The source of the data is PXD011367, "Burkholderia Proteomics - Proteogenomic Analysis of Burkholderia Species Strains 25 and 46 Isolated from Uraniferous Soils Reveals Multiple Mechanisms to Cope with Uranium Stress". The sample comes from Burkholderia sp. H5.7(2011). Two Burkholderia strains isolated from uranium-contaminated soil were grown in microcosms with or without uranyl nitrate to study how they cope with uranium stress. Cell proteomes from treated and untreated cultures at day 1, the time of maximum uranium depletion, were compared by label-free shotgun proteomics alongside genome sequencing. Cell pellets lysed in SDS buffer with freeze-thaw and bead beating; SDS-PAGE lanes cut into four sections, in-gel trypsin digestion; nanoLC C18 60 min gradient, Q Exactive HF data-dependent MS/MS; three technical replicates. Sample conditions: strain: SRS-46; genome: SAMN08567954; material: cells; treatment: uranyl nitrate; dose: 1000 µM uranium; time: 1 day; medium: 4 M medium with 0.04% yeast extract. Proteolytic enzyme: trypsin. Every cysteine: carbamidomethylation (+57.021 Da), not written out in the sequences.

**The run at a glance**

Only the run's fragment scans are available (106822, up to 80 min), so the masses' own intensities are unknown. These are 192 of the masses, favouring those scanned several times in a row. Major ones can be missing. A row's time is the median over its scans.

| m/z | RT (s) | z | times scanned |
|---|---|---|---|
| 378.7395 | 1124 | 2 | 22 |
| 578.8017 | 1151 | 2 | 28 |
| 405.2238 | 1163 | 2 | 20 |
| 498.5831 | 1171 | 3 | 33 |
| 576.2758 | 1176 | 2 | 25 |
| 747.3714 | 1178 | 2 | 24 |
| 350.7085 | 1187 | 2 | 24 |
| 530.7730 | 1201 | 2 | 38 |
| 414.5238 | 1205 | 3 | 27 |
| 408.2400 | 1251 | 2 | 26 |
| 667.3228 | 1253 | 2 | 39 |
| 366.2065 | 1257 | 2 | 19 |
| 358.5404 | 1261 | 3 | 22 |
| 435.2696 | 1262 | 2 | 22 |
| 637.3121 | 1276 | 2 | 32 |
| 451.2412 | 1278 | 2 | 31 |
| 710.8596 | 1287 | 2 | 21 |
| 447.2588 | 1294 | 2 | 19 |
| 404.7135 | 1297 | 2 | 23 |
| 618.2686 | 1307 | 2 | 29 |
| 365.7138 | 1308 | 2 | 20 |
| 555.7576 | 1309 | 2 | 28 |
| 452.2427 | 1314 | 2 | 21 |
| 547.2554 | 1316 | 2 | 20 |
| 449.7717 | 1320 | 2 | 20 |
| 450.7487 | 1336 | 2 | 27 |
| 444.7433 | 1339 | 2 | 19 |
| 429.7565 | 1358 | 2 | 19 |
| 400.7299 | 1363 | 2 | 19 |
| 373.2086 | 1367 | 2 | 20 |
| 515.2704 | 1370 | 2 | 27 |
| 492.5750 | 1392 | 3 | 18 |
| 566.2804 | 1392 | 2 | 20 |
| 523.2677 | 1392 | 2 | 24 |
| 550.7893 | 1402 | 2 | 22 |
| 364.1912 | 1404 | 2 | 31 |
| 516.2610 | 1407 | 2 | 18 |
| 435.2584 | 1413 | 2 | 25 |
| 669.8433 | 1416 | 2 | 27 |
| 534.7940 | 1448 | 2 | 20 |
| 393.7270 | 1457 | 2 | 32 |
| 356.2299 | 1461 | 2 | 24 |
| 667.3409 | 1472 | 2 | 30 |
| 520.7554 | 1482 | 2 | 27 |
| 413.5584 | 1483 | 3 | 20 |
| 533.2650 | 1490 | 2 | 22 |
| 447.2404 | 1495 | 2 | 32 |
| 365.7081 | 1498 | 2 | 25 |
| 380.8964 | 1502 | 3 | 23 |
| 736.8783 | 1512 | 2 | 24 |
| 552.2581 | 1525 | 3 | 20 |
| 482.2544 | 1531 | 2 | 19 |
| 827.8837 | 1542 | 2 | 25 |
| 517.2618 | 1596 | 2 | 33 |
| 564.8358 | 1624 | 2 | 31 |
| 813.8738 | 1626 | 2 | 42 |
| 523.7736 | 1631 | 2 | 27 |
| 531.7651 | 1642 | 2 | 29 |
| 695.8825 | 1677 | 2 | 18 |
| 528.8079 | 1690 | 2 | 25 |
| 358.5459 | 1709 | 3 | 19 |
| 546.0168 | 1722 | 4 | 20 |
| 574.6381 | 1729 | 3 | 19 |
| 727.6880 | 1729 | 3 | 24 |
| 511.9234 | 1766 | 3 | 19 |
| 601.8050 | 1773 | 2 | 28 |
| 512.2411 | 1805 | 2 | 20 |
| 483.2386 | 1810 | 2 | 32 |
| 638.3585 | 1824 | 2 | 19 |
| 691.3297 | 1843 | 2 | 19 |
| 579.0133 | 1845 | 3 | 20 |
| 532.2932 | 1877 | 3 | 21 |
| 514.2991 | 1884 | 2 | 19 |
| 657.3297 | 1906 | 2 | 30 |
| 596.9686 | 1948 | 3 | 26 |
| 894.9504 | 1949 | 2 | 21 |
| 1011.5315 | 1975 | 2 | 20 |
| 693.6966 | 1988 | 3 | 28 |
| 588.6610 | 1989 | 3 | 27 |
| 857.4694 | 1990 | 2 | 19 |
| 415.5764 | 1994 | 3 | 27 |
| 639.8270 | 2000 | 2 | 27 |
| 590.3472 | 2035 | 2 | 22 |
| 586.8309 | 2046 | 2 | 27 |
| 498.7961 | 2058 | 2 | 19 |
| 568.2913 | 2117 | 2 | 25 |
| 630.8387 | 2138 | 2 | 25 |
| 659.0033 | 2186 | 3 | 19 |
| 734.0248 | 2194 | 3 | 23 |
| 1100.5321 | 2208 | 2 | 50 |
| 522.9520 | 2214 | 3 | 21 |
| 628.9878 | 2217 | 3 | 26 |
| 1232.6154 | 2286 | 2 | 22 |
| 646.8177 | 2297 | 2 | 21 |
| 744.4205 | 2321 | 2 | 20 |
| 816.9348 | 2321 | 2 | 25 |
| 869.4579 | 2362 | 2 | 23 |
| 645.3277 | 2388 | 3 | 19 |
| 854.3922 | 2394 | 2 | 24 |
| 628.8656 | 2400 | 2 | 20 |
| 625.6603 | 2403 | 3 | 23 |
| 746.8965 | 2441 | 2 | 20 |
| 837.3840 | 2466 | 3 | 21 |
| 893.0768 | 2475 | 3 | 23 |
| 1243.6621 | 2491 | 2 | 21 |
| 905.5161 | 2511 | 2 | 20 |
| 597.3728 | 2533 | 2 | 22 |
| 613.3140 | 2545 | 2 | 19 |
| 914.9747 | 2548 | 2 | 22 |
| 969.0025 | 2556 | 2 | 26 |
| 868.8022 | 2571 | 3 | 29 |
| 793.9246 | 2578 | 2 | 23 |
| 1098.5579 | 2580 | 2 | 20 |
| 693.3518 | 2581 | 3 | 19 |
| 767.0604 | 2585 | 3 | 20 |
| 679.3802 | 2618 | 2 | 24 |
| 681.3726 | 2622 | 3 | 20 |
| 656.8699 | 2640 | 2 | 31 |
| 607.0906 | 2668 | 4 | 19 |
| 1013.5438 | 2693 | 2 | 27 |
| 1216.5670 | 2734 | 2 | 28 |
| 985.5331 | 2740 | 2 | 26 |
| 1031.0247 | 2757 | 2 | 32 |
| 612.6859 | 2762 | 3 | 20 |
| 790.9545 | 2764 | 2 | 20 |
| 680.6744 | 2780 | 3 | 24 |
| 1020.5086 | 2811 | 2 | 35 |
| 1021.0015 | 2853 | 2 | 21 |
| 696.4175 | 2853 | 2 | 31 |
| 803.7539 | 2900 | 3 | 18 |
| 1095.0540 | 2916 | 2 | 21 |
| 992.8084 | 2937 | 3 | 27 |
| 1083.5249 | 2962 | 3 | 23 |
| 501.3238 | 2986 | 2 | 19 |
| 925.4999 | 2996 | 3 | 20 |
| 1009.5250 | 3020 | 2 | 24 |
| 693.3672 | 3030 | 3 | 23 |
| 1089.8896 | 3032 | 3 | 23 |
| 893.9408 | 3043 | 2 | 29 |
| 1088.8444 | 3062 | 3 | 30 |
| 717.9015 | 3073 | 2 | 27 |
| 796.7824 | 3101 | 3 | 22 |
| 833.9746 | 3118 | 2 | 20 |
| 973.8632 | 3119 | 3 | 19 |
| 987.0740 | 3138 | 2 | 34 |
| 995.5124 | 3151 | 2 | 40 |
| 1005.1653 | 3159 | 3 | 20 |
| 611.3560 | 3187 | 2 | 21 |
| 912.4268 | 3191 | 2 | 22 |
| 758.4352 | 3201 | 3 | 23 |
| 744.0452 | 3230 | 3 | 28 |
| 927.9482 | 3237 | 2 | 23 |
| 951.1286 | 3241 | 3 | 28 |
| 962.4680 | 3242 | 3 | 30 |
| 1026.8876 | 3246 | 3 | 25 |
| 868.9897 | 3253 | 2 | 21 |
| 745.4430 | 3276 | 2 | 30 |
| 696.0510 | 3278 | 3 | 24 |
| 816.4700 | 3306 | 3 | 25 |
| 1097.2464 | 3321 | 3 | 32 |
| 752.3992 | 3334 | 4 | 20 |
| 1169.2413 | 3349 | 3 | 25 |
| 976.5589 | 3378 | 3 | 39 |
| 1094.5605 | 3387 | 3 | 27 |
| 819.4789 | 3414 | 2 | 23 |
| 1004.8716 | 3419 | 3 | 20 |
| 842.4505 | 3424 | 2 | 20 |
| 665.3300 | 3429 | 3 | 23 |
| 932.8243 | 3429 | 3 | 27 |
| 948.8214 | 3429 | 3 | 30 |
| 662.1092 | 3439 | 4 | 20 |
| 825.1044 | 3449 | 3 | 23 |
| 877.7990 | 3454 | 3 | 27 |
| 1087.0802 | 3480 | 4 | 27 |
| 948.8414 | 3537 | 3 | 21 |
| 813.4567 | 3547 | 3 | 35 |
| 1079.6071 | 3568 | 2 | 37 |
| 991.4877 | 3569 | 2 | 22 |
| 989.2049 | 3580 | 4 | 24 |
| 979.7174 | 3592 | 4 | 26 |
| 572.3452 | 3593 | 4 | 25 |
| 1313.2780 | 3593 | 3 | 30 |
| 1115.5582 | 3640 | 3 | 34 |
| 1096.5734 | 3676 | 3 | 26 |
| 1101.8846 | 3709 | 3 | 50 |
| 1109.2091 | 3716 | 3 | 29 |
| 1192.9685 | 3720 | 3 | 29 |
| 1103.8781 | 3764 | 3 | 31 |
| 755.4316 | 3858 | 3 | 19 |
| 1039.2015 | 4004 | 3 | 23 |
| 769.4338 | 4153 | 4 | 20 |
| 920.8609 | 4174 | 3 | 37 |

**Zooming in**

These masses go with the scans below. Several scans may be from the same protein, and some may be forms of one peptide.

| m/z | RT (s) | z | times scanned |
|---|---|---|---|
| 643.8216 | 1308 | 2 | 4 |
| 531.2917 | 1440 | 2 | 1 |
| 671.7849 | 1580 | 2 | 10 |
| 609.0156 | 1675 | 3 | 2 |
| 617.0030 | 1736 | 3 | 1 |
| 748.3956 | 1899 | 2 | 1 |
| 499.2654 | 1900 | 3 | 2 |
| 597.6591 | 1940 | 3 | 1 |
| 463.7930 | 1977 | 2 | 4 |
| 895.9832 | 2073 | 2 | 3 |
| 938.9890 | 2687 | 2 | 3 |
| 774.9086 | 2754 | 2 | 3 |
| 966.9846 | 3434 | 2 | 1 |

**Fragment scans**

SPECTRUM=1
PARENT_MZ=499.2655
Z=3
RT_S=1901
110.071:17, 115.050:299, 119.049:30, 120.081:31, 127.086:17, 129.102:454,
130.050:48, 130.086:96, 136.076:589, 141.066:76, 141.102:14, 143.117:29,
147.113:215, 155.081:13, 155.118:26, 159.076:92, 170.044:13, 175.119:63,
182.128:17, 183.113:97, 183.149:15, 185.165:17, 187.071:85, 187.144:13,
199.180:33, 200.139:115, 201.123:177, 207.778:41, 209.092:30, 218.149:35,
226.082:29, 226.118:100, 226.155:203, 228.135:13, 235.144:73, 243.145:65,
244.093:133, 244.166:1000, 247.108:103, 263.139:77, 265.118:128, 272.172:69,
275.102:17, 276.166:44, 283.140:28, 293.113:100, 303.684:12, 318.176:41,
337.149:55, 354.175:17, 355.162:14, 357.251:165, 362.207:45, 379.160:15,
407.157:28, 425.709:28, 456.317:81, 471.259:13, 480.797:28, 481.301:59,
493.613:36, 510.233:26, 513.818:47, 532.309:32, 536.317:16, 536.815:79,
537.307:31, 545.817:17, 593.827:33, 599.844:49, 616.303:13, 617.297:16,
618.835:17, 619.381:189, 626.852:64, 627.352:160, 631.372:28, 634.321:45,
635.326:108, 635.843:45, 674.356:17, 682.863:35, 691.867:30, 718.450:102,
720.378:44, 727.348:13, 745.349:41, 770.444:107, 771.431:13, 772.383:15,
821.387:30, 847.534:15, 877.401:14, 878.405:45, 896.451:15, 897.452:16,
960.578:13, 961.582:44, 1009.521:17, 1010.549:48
Interpreted peaks: {"y2": 244.166, "imm Y": 136.076, "y1-18": 129.102, "b2": 115.050, "y1": 147.113, "y2-18": 226.155, "y5": 619.381, "y3": 357.251, "b3": 244.093, "internal EY-28": 265.118, "y6": 718.450, "internal EY": 293.113, "y1-17": 130.086, "internal GE-28": 159.076, "internal GE": 187.071, "y4": 456.317, "internal VY": 263.139, "internal VY-28": 235.144, "internal NK": 243.145, "y10^2+": 626.852, "internal VYV": 362.207, "y11-17^2+": 682.863, "b3-18": 226.082, "y8^2+": 480.797, "b4": 407.157, "internal EY-18": 275.102, "y9-18^2+": 536.317, "a4": 379.160, "b8": 877.401, "y8": 960.578, "internal ENKV": 471.259}
Assignment: GGEYENKVYVLPK
Match confidence: 99%
Other contenders: none close
From: Adenosylhomocysteinase (ahcY, A0A107FZC2, Burkholderia ubonensis)

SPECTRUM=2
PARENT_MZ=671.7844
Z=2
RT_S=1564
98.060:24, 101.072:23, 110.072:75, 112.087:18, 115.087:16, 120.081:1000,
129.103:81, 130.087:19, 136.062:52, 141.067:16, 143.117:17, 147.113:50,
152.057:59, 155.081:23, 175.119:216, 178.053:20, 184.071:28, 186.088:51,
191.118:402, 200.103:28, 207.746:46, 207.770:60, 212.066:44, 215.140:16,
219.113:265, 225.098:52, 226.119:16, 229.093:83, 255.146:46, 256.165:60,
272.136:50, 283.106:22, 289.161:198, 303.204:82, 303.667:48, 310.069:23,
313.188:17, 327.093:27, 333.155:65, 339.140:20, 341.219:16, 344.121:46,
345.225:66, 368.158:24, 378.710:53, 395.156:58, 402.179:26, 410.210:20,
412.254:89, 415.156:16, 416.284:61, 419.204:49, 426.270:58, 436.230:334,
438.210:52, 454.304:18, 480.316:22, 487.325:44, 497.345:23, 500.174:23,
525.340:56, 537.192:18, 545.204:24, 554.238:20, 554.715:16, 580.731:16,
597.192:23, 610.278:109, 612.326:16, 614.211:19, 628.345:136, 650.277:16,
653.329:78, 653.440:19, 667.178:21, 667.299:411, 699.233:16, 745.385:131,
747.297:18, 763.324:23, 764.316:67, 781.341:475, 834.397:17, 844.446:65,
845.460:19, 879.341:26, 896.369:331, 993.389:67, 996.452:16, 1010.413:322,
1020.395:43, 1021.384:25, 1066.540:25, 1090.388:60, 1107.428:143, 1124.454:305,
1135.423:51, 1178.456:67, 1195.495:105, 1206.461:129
Interpreted peaks: none made
Assignment: no confident match

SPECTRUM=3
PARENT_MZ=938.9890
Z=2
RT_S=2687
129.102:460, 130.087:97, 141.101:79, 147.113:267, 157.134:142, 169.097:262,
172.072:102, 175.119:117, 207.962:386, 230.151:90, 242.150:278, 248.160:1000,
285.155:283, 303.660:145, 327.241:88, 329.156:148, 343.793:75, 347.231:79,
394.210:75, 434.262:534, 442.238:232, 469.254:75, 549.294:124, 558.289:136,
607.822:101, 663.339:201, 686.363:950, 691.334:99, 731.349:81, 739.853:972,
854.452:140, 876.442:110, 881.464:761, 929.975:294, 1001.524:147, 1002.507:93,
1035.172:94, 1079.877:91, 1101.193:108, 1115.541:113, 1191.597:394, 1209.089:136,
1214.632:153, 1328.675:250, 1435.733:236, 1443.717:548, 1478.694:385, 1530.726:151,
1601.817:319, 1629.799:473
Interpreted peaks: {"y2": 248.160, "b6": 686.363, "y16^2+": 881.464, "b13": 1443.717, "y4": 434.262, "b15": 1629.799, "y1-18": 129.102, "y11": 1191.597, "a15": 1601.817, "prec-18^2+": 929.975, "y1": 147.113, "internal PA": 169.097, "b12": 1328.675, "y13": 1435.733, "b4": 442.238, "y6": 663.339, "b11": 1214.632, "b14": 1530.726, "b3": 329.156, "b9": 1001.524, "b8": 854.452, "b10^2+": 558.289, "y5": 549.294, "y8": 876.442, "b11^2+": 607.822, "y1-17": 130.087, "y2-18": 230.151, "internal PA-28": 141.101, "y3": 347.231}
Assignment: DGRLPFPAFNVNDSVTK
Match confidence: 99%
Other contenders: none close
From: Adenosylhomocysteinase (ahcY, A0A107FZC2, Burkholderia ubonensis)

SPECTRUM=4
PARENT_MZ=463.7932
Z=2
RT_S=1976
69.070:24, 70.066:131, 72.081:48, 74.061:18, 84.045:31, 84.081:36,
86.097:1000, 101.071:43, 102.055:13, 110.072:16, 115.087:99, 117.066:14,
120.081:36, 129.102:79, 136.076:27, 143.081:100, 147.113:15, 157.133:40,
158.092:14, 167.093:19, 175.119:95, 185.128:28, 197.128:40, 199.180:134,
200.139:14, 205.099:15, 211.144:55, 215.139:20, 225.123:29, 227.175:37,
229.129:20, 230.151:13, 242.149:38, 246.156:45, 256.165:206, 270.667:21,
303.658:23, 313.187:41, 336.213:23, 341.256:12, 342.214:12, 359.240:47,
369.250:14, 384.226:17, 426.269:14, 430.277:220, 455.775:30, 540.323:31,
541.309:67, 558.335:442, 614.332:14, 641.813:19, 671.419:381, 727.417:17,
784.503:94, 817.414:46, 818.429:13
Interpreted peaks: {"imm L/I": 86.097, "y5": 558.335, "y6": 671.419, "y4": 430.277, "b3": 256.165, "internal LL-28": 199.180, "b2": 143.081, "a2": 115.087, "y1": 175.119, "y7": 784.503, "y5-17": 541.309, "y3": 359.240, "y2": 246.156, "imm Q": 101.071, "internal LQA": 313.187, "internal AL-28": 157.133, "internal LQ": 242.149, "internal LL": 227.175, "imm Q-17": 84.045, "internal AL": 185.128, "y6^2+": 336.213, "y2-17": 229.129, "internal QAIA": 384.226, "y1-17": 158.092, "internal ALLQ": 426.269, "b4": 369.250, "a4": 341.256, "y3-17": 342.214}
Assignment: AALLQAIAR
Match confidence: 99%
Other contenders: none close
From: SAM-dependent methyltransferase (DPR02_07875, A0AAQ0FFQ8, Burkholderia cepacia)

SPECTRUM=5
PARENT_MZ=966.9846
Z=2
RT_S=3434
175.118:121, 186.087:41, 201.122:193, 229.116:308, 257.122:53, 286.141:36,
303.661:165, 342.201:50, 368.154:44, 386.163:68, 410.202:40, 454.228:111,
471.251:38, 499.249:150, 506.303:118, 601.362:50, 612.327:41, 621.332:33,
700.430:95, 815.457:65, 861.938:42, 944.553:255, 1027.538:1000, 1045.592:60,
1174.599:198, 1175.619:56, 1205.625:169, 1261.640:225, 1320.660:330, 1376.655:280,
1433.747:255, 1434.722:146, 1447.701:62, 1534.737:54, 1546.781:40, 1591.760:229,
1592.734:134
Interpreted peaks: {"y9": 1027.538, "b2": 229.116, "y12": 1376.655, "y15": 1591.760, "y11": 1261.640, "y10": 1174.599, "a2": 201.122, "y1": 175.118, "y6": 700.430, "y7": 815.457, "y13": 1447.701, "y14": 1534.737, "b3": 342.201, "y5": 601.362, "internal DVA": 286.141}
Assignment: DLIGSADSFPDDVAELLR
Match confidence: 99%
Other contenders: none close
From: Luciferase-like monooxygenase (C5615_11765, A0A2S8IVY3, Burkholderia cepacia)

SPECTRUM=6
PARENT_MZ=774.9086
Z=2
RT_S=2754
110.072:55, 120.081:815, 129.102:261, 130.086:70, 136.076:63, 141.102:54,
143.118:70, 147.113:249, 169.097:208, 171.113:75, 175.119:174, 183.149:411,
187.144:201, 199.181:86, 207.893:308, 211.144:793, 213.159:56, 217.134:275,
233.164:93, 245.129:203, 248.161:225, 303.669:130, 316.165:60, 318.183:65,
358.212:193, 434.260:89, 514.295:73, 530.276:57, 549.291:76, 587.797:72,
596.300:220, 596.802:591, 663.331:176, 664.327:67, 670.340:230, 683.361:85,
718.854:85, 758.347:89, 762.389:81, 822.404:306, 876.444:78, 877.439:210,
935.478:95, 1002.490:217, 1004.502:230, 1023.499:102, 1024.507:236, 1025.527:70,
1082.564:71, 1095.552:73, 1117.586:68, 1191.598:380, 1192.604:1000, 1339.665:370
Compared with scan 3, this peptide measures about 328.16 Da lighter. Recurring here: scan 3's y1, y2, y4, y5, y6, y8 and y11. Shifted by that mass: that scan's b6 to 358.212 (b3 here).
Interpreted peaks: {"imm F": 120.081, "b2": 211.144, "a2": 183.149, "y11": 1191.598, "y1-18": 129.102, "y1": 147.113, "y2": 248.161, "y11^2+": 596.300, "b3": 358.212, "y6": 663.331, "y9": 1023.499, "y4": 434.260, "y8": 876.444, "y5": 549.291, "y11-17^2+": 587.797, "y1-17": 130.086, "internal FPA": 316.165}
Assignment: LPFPAFNVNDSVTK
Match confidence: 99%
Other contenders: none close
From: Adenosylhomocysteinase (ahcY, A0A107FZC2, Burkholderia ubonensis)

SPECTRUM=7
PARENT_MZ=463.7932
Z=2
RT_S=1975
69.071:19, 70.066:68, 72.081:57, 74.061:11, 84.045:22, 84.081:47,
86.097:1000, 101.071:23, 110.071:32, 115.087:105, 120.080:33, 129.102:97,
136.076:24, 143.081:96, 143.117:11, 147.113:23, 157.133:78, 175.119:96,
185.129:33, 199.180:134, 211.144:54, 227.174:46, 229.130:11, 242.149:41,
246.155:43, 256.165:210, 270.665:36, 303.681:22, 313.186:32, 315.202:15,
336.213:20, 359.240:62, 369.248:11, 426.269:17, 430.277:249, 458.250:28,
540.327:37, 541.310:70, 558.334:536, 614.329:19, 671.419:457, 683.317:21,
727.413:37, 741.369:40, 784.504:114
The same precursor as scan 4 and at about the same time. Recurring here: that scan's y1, y2, y3, y4, y5, y6, y6^2+ and y7.
Interpreted peaks: {"imm L/I": 86.097, "y5": 558.334, "y6": 671.419, "y4": 430.277, "b3": 256.165, "internal LL-28": 199.180, "y7": 784.504, "a2": 115.087, "b2": 143.081, "y1": 175.119, "internal AL-28": 157.133, "y5-17": 541.310, "y3": 359.240, "internal LL": 227.174, "y2": 246.155, "internal LQ": 242.149, "internal AL": 185.129, "internal LQA": 313.186, "imm Q": 101.071, "imm Q-17": 84.045, "y6^2+": 336.213, "internal ALLQ": 426.269, "y2-17": 229.130, "b4": 369.248}
Assignment: AALLQAIAR
Match confidence: 99%
Other contenders: none close
From: SAM-dependent methyltransferase (DPR02_07875, A0AAQ0FFQ8, Burkholderia cepacia)

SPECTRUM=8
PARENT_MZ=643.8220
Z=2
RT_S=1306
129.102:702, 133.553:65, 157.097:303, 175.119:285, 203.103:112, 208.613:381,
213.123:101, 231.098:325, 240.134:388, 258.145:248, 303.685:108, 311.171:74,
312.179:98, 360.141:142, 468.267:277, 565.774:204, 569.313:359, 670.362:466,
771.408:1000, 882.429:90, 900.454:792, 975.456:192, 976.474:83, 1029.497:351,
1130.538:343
Interpreted peaks: {"y7": 771.408, "y8": 900.454, "a2": 129.102, "y6": 670.362, "b3-18": 240.134, "y5": 569.313, "y9": 1029.497, "y10": 1130.538, "internal TE": 231.098, "b2": 157.097, "y1": 175.119, "y4": 468.267, "b3": 258.145, "y10^2+": 565.774, "b10": 975.456, "internal TEE": 360.141, "internal TT": 203.103, "y2": 312.179}
Assignment: GVTEETTTGVHR
Match confidence: 99%
Other contenders: none close
From: Adenosylhomocysteinase (ahcY, A0A107FZC2, Burkholderia ubonensis)

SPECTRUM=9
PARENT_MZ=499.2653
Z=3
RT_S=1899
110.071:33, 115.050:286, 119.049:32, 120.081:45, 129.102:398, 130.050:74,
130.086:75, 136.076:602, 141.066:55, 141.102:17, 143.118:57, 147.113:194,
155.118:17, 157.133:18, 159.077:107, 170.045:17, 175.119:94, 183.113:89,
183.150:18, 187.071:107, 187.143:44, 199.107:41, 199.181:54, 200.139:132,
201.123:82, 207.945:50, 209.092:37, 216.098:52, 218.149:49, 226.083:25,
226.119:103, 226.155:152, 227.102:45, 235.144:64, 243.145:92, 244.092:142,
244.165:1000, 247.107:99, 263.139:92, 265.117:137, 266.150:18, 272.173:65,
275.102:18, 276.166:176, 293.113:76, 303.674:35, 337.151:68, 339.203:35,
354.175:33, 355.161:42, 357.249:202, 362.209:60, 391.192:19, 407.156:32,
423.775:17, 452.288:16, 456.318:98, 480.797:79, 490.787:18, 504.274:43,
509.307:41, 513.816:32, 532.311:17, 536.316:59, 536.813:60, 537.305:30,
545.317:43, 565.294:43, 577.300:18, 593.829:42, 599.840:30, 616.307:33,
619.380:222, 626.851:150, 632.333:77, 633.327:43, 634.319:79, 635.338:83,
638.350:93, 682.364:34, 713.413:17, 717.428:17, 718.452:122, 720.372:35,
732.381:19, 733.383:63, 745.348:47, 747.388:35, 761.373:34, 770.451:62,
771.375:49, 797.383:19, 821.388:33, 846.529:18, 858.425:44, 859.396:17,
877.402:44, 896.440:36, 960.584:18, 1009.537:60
Same precursor as scan 1 and at about the same time. Shared peaks include scan 1's y2, y3, y4, y5, y6, y8, y8^2+ and y10^2+.
Interpreted peaks: {"y2": 244.165, "imm Y": 136.076, "y1-18": 129.102, "b2": 115.050, "y5": 619.380, "y3": 357.249, "y1": 147.113, "y2-18": 226.155, "y10^2+": 626.851, "b3": 244.092, "internal EY-28": 265.117, "y6": 718.452, "internal GE": 187.071, "internal GE-28": 159.077, "y4": 456.318, "internal NK": 243.145, "internal VY": 263.139, "y8^2+": 480.797, "internal EY": 293.113, "y1-17": 130.086, "internal VY-28": 235.144, "y9-18^2+ M+1": 536.813, "internal VYV": 362.209, "y9-18^2+": 536.316, "a3": 216.098, "b8": 877.402, "y9^2+": 545.317, "y11-18^2+": 682.364, "b4": 407.156, "b3-18": 226.083, "y8": 960.584, "internal EY-18": 275.102, "b8-18": 859.396, "y7^2+": 423.775}
Assignment: GGEYENKVYVLPK
Match confidence: 99%
Other contenders: none close
From: Adenosylhomocysteinase (ahcY, A0A107FZC2, Burkholderia ubonensis)

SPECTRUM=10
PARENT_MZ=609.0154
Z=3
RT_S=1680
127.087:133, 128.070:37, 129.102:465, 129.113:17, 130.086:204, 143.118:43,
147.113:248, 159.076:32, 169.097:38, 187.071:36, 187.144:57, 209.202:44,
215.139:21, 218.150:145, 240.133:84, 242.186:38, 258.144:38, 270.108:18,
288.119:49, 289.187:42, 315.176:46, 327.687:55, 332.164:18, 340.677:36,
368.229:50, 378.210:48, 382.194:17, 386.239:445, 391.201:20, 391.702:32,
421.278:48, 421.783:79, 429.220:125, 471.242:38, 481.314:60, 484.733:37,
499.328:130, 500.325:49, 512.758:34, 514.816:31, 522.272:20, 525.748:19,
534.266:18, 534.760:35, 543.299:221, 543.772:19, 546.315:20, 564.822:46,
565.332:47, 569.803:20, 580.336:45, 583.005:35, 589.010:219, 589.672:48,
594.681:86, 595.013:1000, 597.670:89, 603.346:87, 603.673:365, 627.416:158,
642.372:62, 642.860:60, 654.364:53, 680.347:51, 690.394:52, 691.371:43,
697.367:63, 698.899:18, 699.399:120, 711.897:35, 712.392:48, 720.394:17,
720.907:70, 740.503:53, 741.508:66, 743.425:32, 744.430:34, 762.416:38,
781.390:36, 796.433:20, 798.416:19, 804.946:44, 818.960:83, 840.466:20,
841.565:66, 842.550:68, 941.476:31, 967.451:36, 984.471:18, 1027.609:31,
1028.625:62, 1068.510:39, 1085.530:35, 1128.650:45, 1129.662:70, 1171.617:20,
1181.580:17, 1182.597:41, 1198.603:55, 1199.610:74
Interpreted peaks: none made
Assignment: no reliable match

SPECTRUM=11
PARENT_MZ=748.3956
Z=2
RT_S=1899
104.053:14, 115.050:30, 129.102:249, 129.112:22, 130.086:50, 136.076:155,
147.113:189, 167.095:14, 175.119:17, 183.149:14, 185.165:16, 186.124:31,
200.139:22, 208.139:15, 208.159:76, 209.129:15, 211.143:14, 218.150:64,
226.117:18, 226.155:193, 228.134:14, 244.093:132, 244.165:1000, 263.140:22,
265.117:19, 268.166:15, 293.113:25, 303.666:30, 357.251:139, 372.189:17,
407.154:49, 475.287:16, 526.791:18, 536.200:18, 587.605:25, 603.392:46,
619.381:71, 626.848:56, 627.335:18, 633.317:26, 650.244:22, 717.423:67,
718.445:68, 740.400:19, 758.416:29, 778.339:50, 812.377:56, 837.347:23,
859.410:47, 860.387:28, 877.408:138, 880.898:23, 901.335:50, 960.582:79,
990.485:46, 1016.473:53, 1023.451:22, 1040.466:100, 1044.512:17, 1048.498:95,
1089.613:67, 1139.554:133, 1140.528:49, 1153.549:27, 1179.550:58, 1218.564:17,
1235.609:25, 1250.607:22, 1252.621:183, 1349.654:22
The same neutral mass as scan 1, at another charge and at about the same time. Shared peaks include scan 1's b8, y1, y2, y3, y5, y6, y8 and y10^2+.
Interpreted peaks: {"y2": 244.165, "y1-18": 129.102, "y2-18": 226.155, "y1": 147.113, "b11": 1252.621, "imm Y": 136.076, "y3": 357.251, "b8": 877.408, "b10": 1139.554, "b3": 244.093, "b9": 1040.466, "y8": 960.582, "y5": 619.381, "y6": 718.445, "y9": 1089.613, "y10^2+": 626.848, "b7": 778.339, "y1-17": 130.086, "b4": 407.154, "b8-18": 859.410, "b2": 115.050, "b8-17": 860.387, "b11-17": 1235.609, "internal EY": 293.113, "b9-17": 1023.451, "internal VY": 263.140, "b6": 650.244, "b12": 1349.654, "internal EY-28": 265.117, "b5": 536.200, "internal ENK": 372.189, "internal LP-28": 183.149, "internal LP": 211.143}
Assignment: GGEYENKVYVLPK
Match confidence: 99%
Other contenders: none close
From: Adenosylhomocysteinase (ahcY, A0A107FZC2, Burkholderia ubonensis)

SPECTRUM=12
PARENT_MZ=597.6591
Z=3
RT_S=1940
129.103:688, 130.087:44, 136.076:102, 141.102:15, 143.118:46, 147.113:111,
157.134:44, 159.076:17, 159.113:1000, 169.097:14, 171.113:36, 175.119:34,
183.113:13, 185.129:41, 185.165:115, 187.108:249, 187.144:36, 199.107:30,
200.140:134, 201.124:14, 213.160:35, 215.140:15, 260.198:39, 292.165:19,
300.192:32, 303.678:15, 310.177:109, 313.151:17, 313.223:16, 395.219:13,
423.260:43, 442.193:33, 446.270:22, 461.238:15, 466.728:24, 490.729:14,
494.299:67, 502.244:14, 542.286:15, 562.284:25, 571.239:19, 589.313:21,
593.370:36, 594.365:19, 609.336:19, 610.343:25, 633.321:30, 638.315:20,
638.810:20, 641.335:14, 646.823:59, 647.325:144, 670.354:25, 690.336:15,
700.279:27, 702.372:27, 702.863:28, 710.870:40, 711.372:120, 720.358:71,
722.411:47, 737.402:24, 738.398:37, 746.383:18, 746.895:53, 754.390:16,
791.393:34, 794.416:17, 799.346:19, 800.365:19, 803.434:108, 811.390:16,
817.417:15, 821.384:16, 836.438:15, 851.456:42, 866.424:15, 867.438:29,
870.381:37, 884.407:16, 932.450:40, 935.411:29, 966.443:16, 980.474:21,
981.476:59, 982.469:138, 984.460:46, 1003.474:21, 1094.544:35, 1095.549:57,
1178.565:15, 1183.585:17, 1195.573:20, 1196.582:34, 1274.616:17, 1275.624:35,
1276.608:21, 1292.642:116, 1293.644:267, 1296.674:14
Interpreted peaks: {"a2": 159.113, "y1-18": 129.103, "b2": 187.108, "internal AK": 200.140, "y11": 1292.642, "internal VI-28": 185.165, "y1": 147.113, "y2": 310.177, "imm Y": 136.076, "y4": 494.299, "y11^2+": 646.823, "y6": 722.411, "internal VA-28": 143.118, "internal IA-28": 157.134, "y1-17": 130.087, "y3": 423.260, "y7": 851.456, "internal IA": 185.129, "y12^2+": 710.870, "internal VA": 171.113, "y5": 593.370, "internal VI": 213.160, "y9": 1094.544, "y11-17": 1275.624, "internal PTNE": 442.193, "b3": 300.192, "internal PT": 199.107, "internal PTNEEE": 700.279, "y10": 1195.573, "y11-17^2+": 638.315, "y2-18": 292.165, "internal PTNEE": 571.239, "y13^2+": 746.383, "y14-17^2+": 794.416, "y11-18": 1274.616, "internal PTN": 313.151, "internal IAK": 313.223, "y10-17": 1178.565, "b2-18": 169.097}
Assignment: SVIAKPTNEEEVALYK
Match confidence: 99%
Other contenders: none close
From: Adenosylhomocysteinase (ahcY, A0A107FZC2, Burkholderia ubonensis)

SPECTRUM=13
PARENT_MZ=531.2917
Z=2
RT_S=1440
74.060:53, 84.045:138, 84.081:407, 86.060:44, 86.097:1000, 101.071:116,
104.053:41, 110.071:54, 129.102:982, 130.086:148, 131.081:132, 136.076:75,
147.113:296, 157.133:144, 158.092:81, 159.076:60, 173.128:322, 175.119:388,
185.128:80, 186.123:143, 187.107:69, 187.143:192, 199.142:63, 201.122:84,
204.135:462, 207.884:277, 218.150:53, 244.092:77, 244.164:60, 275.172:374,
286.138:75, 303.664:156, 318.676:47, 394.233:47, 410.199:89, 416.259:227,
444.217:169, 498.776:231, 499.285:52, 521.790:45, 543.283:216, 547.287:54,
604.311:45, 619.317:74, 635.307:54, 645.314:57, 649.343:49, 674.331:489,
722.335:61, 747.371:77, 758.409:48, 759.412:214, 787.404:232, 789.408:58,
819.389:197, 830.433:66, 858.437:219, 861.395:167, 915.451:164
Interpreted peaks: {"imm L/I": 86.097, "y1-18": 129.102, "b6": 674.331, "y2": 204.135, "imm K-17": 84.081, "y3": 275.172, "y1": 147.113, "b7": 787.404, "b8": 858.437, "b5": 543.283, "a7": 759.412, "b4": 444.217, "y1-17": 130.086, "y2-18": 186.123, "y2-17": 187.107, "imm T": 74.060, "imm M": 104.053}
Assignment: RATDVMIAGK
Match confidence: 90%
Other contenders: none close
From: Adenosylhomocysteinase (ahcY, A0A107FZC2, Burkholderia ubonensis)

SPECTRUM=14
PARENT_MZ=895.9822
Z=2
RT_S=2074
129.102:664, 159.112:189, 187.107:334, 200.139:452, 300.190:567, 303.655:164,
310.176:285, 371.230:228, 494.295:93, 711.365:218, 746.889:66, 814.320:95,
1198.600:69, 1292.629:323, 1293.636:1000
Same neutral mass as scan 12, in a different charge state, but 2 min later. The peaks in common include scan 12's b2, b3, y2, y4 and y11.
Interpreted peaks: {"y1-18": 129.102, "b3": 300.190, "internal AK": 200.139, "b2": 187.107, "y11": 1292.629, "y2": 310.176, "b4": 371.230, "a2": 159.112, "y4": 494.295, "b11": 1198.600}
Assignment: SVIAKPTNEEEVALYK
Match confidence: 90%
Other contenders: none close
From: Adenosylhomocysteinase (ahcY, A0A107FZC2, Burkholderia ubonensis)

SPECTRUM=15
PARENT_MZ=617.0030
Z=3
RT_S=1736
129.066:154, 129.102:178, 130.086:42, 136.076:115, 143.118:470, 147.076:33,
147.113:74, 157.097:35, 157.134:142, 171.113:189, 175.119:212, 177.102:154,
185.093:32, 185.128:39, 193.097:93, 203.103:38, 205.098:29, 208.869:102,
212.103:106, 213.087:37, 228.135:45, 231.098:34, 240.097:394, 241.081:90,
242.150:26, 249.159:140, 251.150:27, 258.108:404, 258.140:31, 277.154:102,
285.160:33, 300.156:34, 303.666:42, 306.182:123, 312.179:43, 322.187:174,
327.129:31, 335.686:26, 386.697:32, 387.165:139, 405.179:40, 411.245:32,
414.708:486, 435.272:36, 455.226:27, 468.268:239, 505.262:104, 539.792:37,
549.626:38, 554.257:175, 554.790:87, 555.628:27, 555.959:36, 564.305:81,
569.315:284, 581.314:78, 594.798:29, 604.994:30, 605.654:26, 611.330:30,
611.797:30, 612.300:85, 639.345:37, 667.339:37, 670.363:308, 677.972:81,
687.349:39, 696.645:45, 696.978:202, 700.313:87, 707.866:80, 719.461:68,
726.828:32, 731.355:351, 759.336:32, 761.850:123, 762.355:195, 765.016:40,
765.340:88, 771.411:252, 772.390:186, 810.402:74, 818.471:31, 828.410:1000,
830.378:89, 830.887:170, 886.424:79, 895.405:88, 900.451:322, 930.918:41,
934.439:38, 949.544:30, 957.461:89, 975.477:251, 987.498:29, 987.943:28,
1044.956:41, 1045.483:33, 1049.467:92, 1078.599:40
Compared with scan 8, the neutral mass is about 562.36 Da heavier. Recurring here: scan 8's y1, y2, y4, y5, y6, y7 and y8. Shifted by that mass: that scan's b2 to 719.461 (b7 here).
Interpreted peaks: {"y8": 900.451, "y6": 670.363, "y5": 569.315, "y7": 771.411, "y4": 468.268, "y1": 175.119, "b3": 322.187, "a2": 157.134, "y13^2+": 707.866, "b11-18^2+": 581.314, "b7": 719.461, "y2": 312.179, "b10": 1078.599, "b2": 185.128, "b10^2+": 539.792, "b4": 435.272, "y15^3+ M+1": 555.959, "y5^2+": 285.160, "y3": 411.245, "b9": 949.544, "prec-17^3+": 611.330, "y15^3+": 555.628, "y6^2+": 335.686}
Assignment: LAHIKGVTEETTTGVHR
Match confidence: 99%
Other contenders: none close
From: Adenosylhomocysteinase (ahcY, A0A107FZC2, Burkholderia ubonensis)

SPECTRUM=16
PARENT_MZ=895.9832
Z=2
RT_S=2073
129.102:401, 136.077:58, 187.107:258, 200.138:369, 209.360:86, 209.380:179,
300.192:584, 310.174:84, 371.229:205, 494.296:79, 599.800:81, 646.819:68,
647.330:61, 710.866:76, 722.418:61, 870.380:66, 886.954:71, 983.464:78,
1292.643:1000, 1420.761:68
The same precursor as scan 14 and at about the same time. The peaks in common include scan 14's b2, b3, b4, y2, y4 and y11.
Interpreted peaks: {"y11": 1292.643, "b3": 300.192, "y1-18": 129.102, "internal AK": 200.138, "b2": 187.107, "b4": 371.229, "y2": 310.174, "b11^2+": 599.800, "y4": 494.296, "y12^2+": 710.866, "y11^2+": 646.819, "y6": 722.418, "imm Y": 136.077}
Assignment: SVIAKPTNEEEVALYK
Match confidence: 99%
Other contenders: none close
From: Adenosylhomocysteinase (ahcY, A0A107FZC2, Burkholderia ubonensis)

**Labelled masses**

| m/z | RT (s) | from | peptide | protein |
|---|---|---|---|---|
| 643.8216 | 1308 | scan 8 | GVTEETTTGVHR | ahcY |
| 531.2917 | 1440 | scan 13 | RATDVMIAGK | ahcY |
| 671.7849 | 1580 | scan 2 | unknown | - |
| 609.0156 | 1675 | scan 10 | unknown | - |
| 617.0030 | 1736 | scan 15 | LAHIKGVTEETTTGVHR | ahcY |
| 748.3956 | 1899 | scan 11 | GGEYENKVYVLPK | ahcY |
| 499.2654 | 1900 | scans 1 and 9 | GGEYENKVYVLPK | ahcY |
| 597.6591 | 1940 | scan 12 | SVIAKPTNEEEVALYK | ahcY |
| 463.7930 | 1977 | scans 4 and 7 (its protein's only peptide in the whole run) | AALLQAIAR | SAM-dependent methyltransferase (A0AAQ0FFQ8) (rests on one peptide) |
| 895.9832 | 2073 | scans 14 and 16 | SVIAKPTNEEEVALYK | ahcY |
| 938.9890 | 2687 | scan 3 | DGRLPFPAFNVNDSVTK | ahcY |
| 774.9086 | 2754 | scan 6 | LPFPAFNVNDSVTK | ahcY |
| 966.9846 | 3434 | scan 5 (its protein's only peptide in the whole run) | DLIGSADSFPDDVAELLR | Luciferase-like monooxygenase (A0A2S8IVY3) (rests on one peptide) |

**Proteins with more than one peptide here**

- Scans 1, 3, 6, 8, 9, 11, 12, 13, 14, 15 and 16: 7 peptides of Adenosylhomocysteinase (ahcY, A0A107FZC2, Burkholderia ubonensis). These scans cover residues 157-172, 189-205, 212-228, 247-256 and 416-428 of its 472 residues.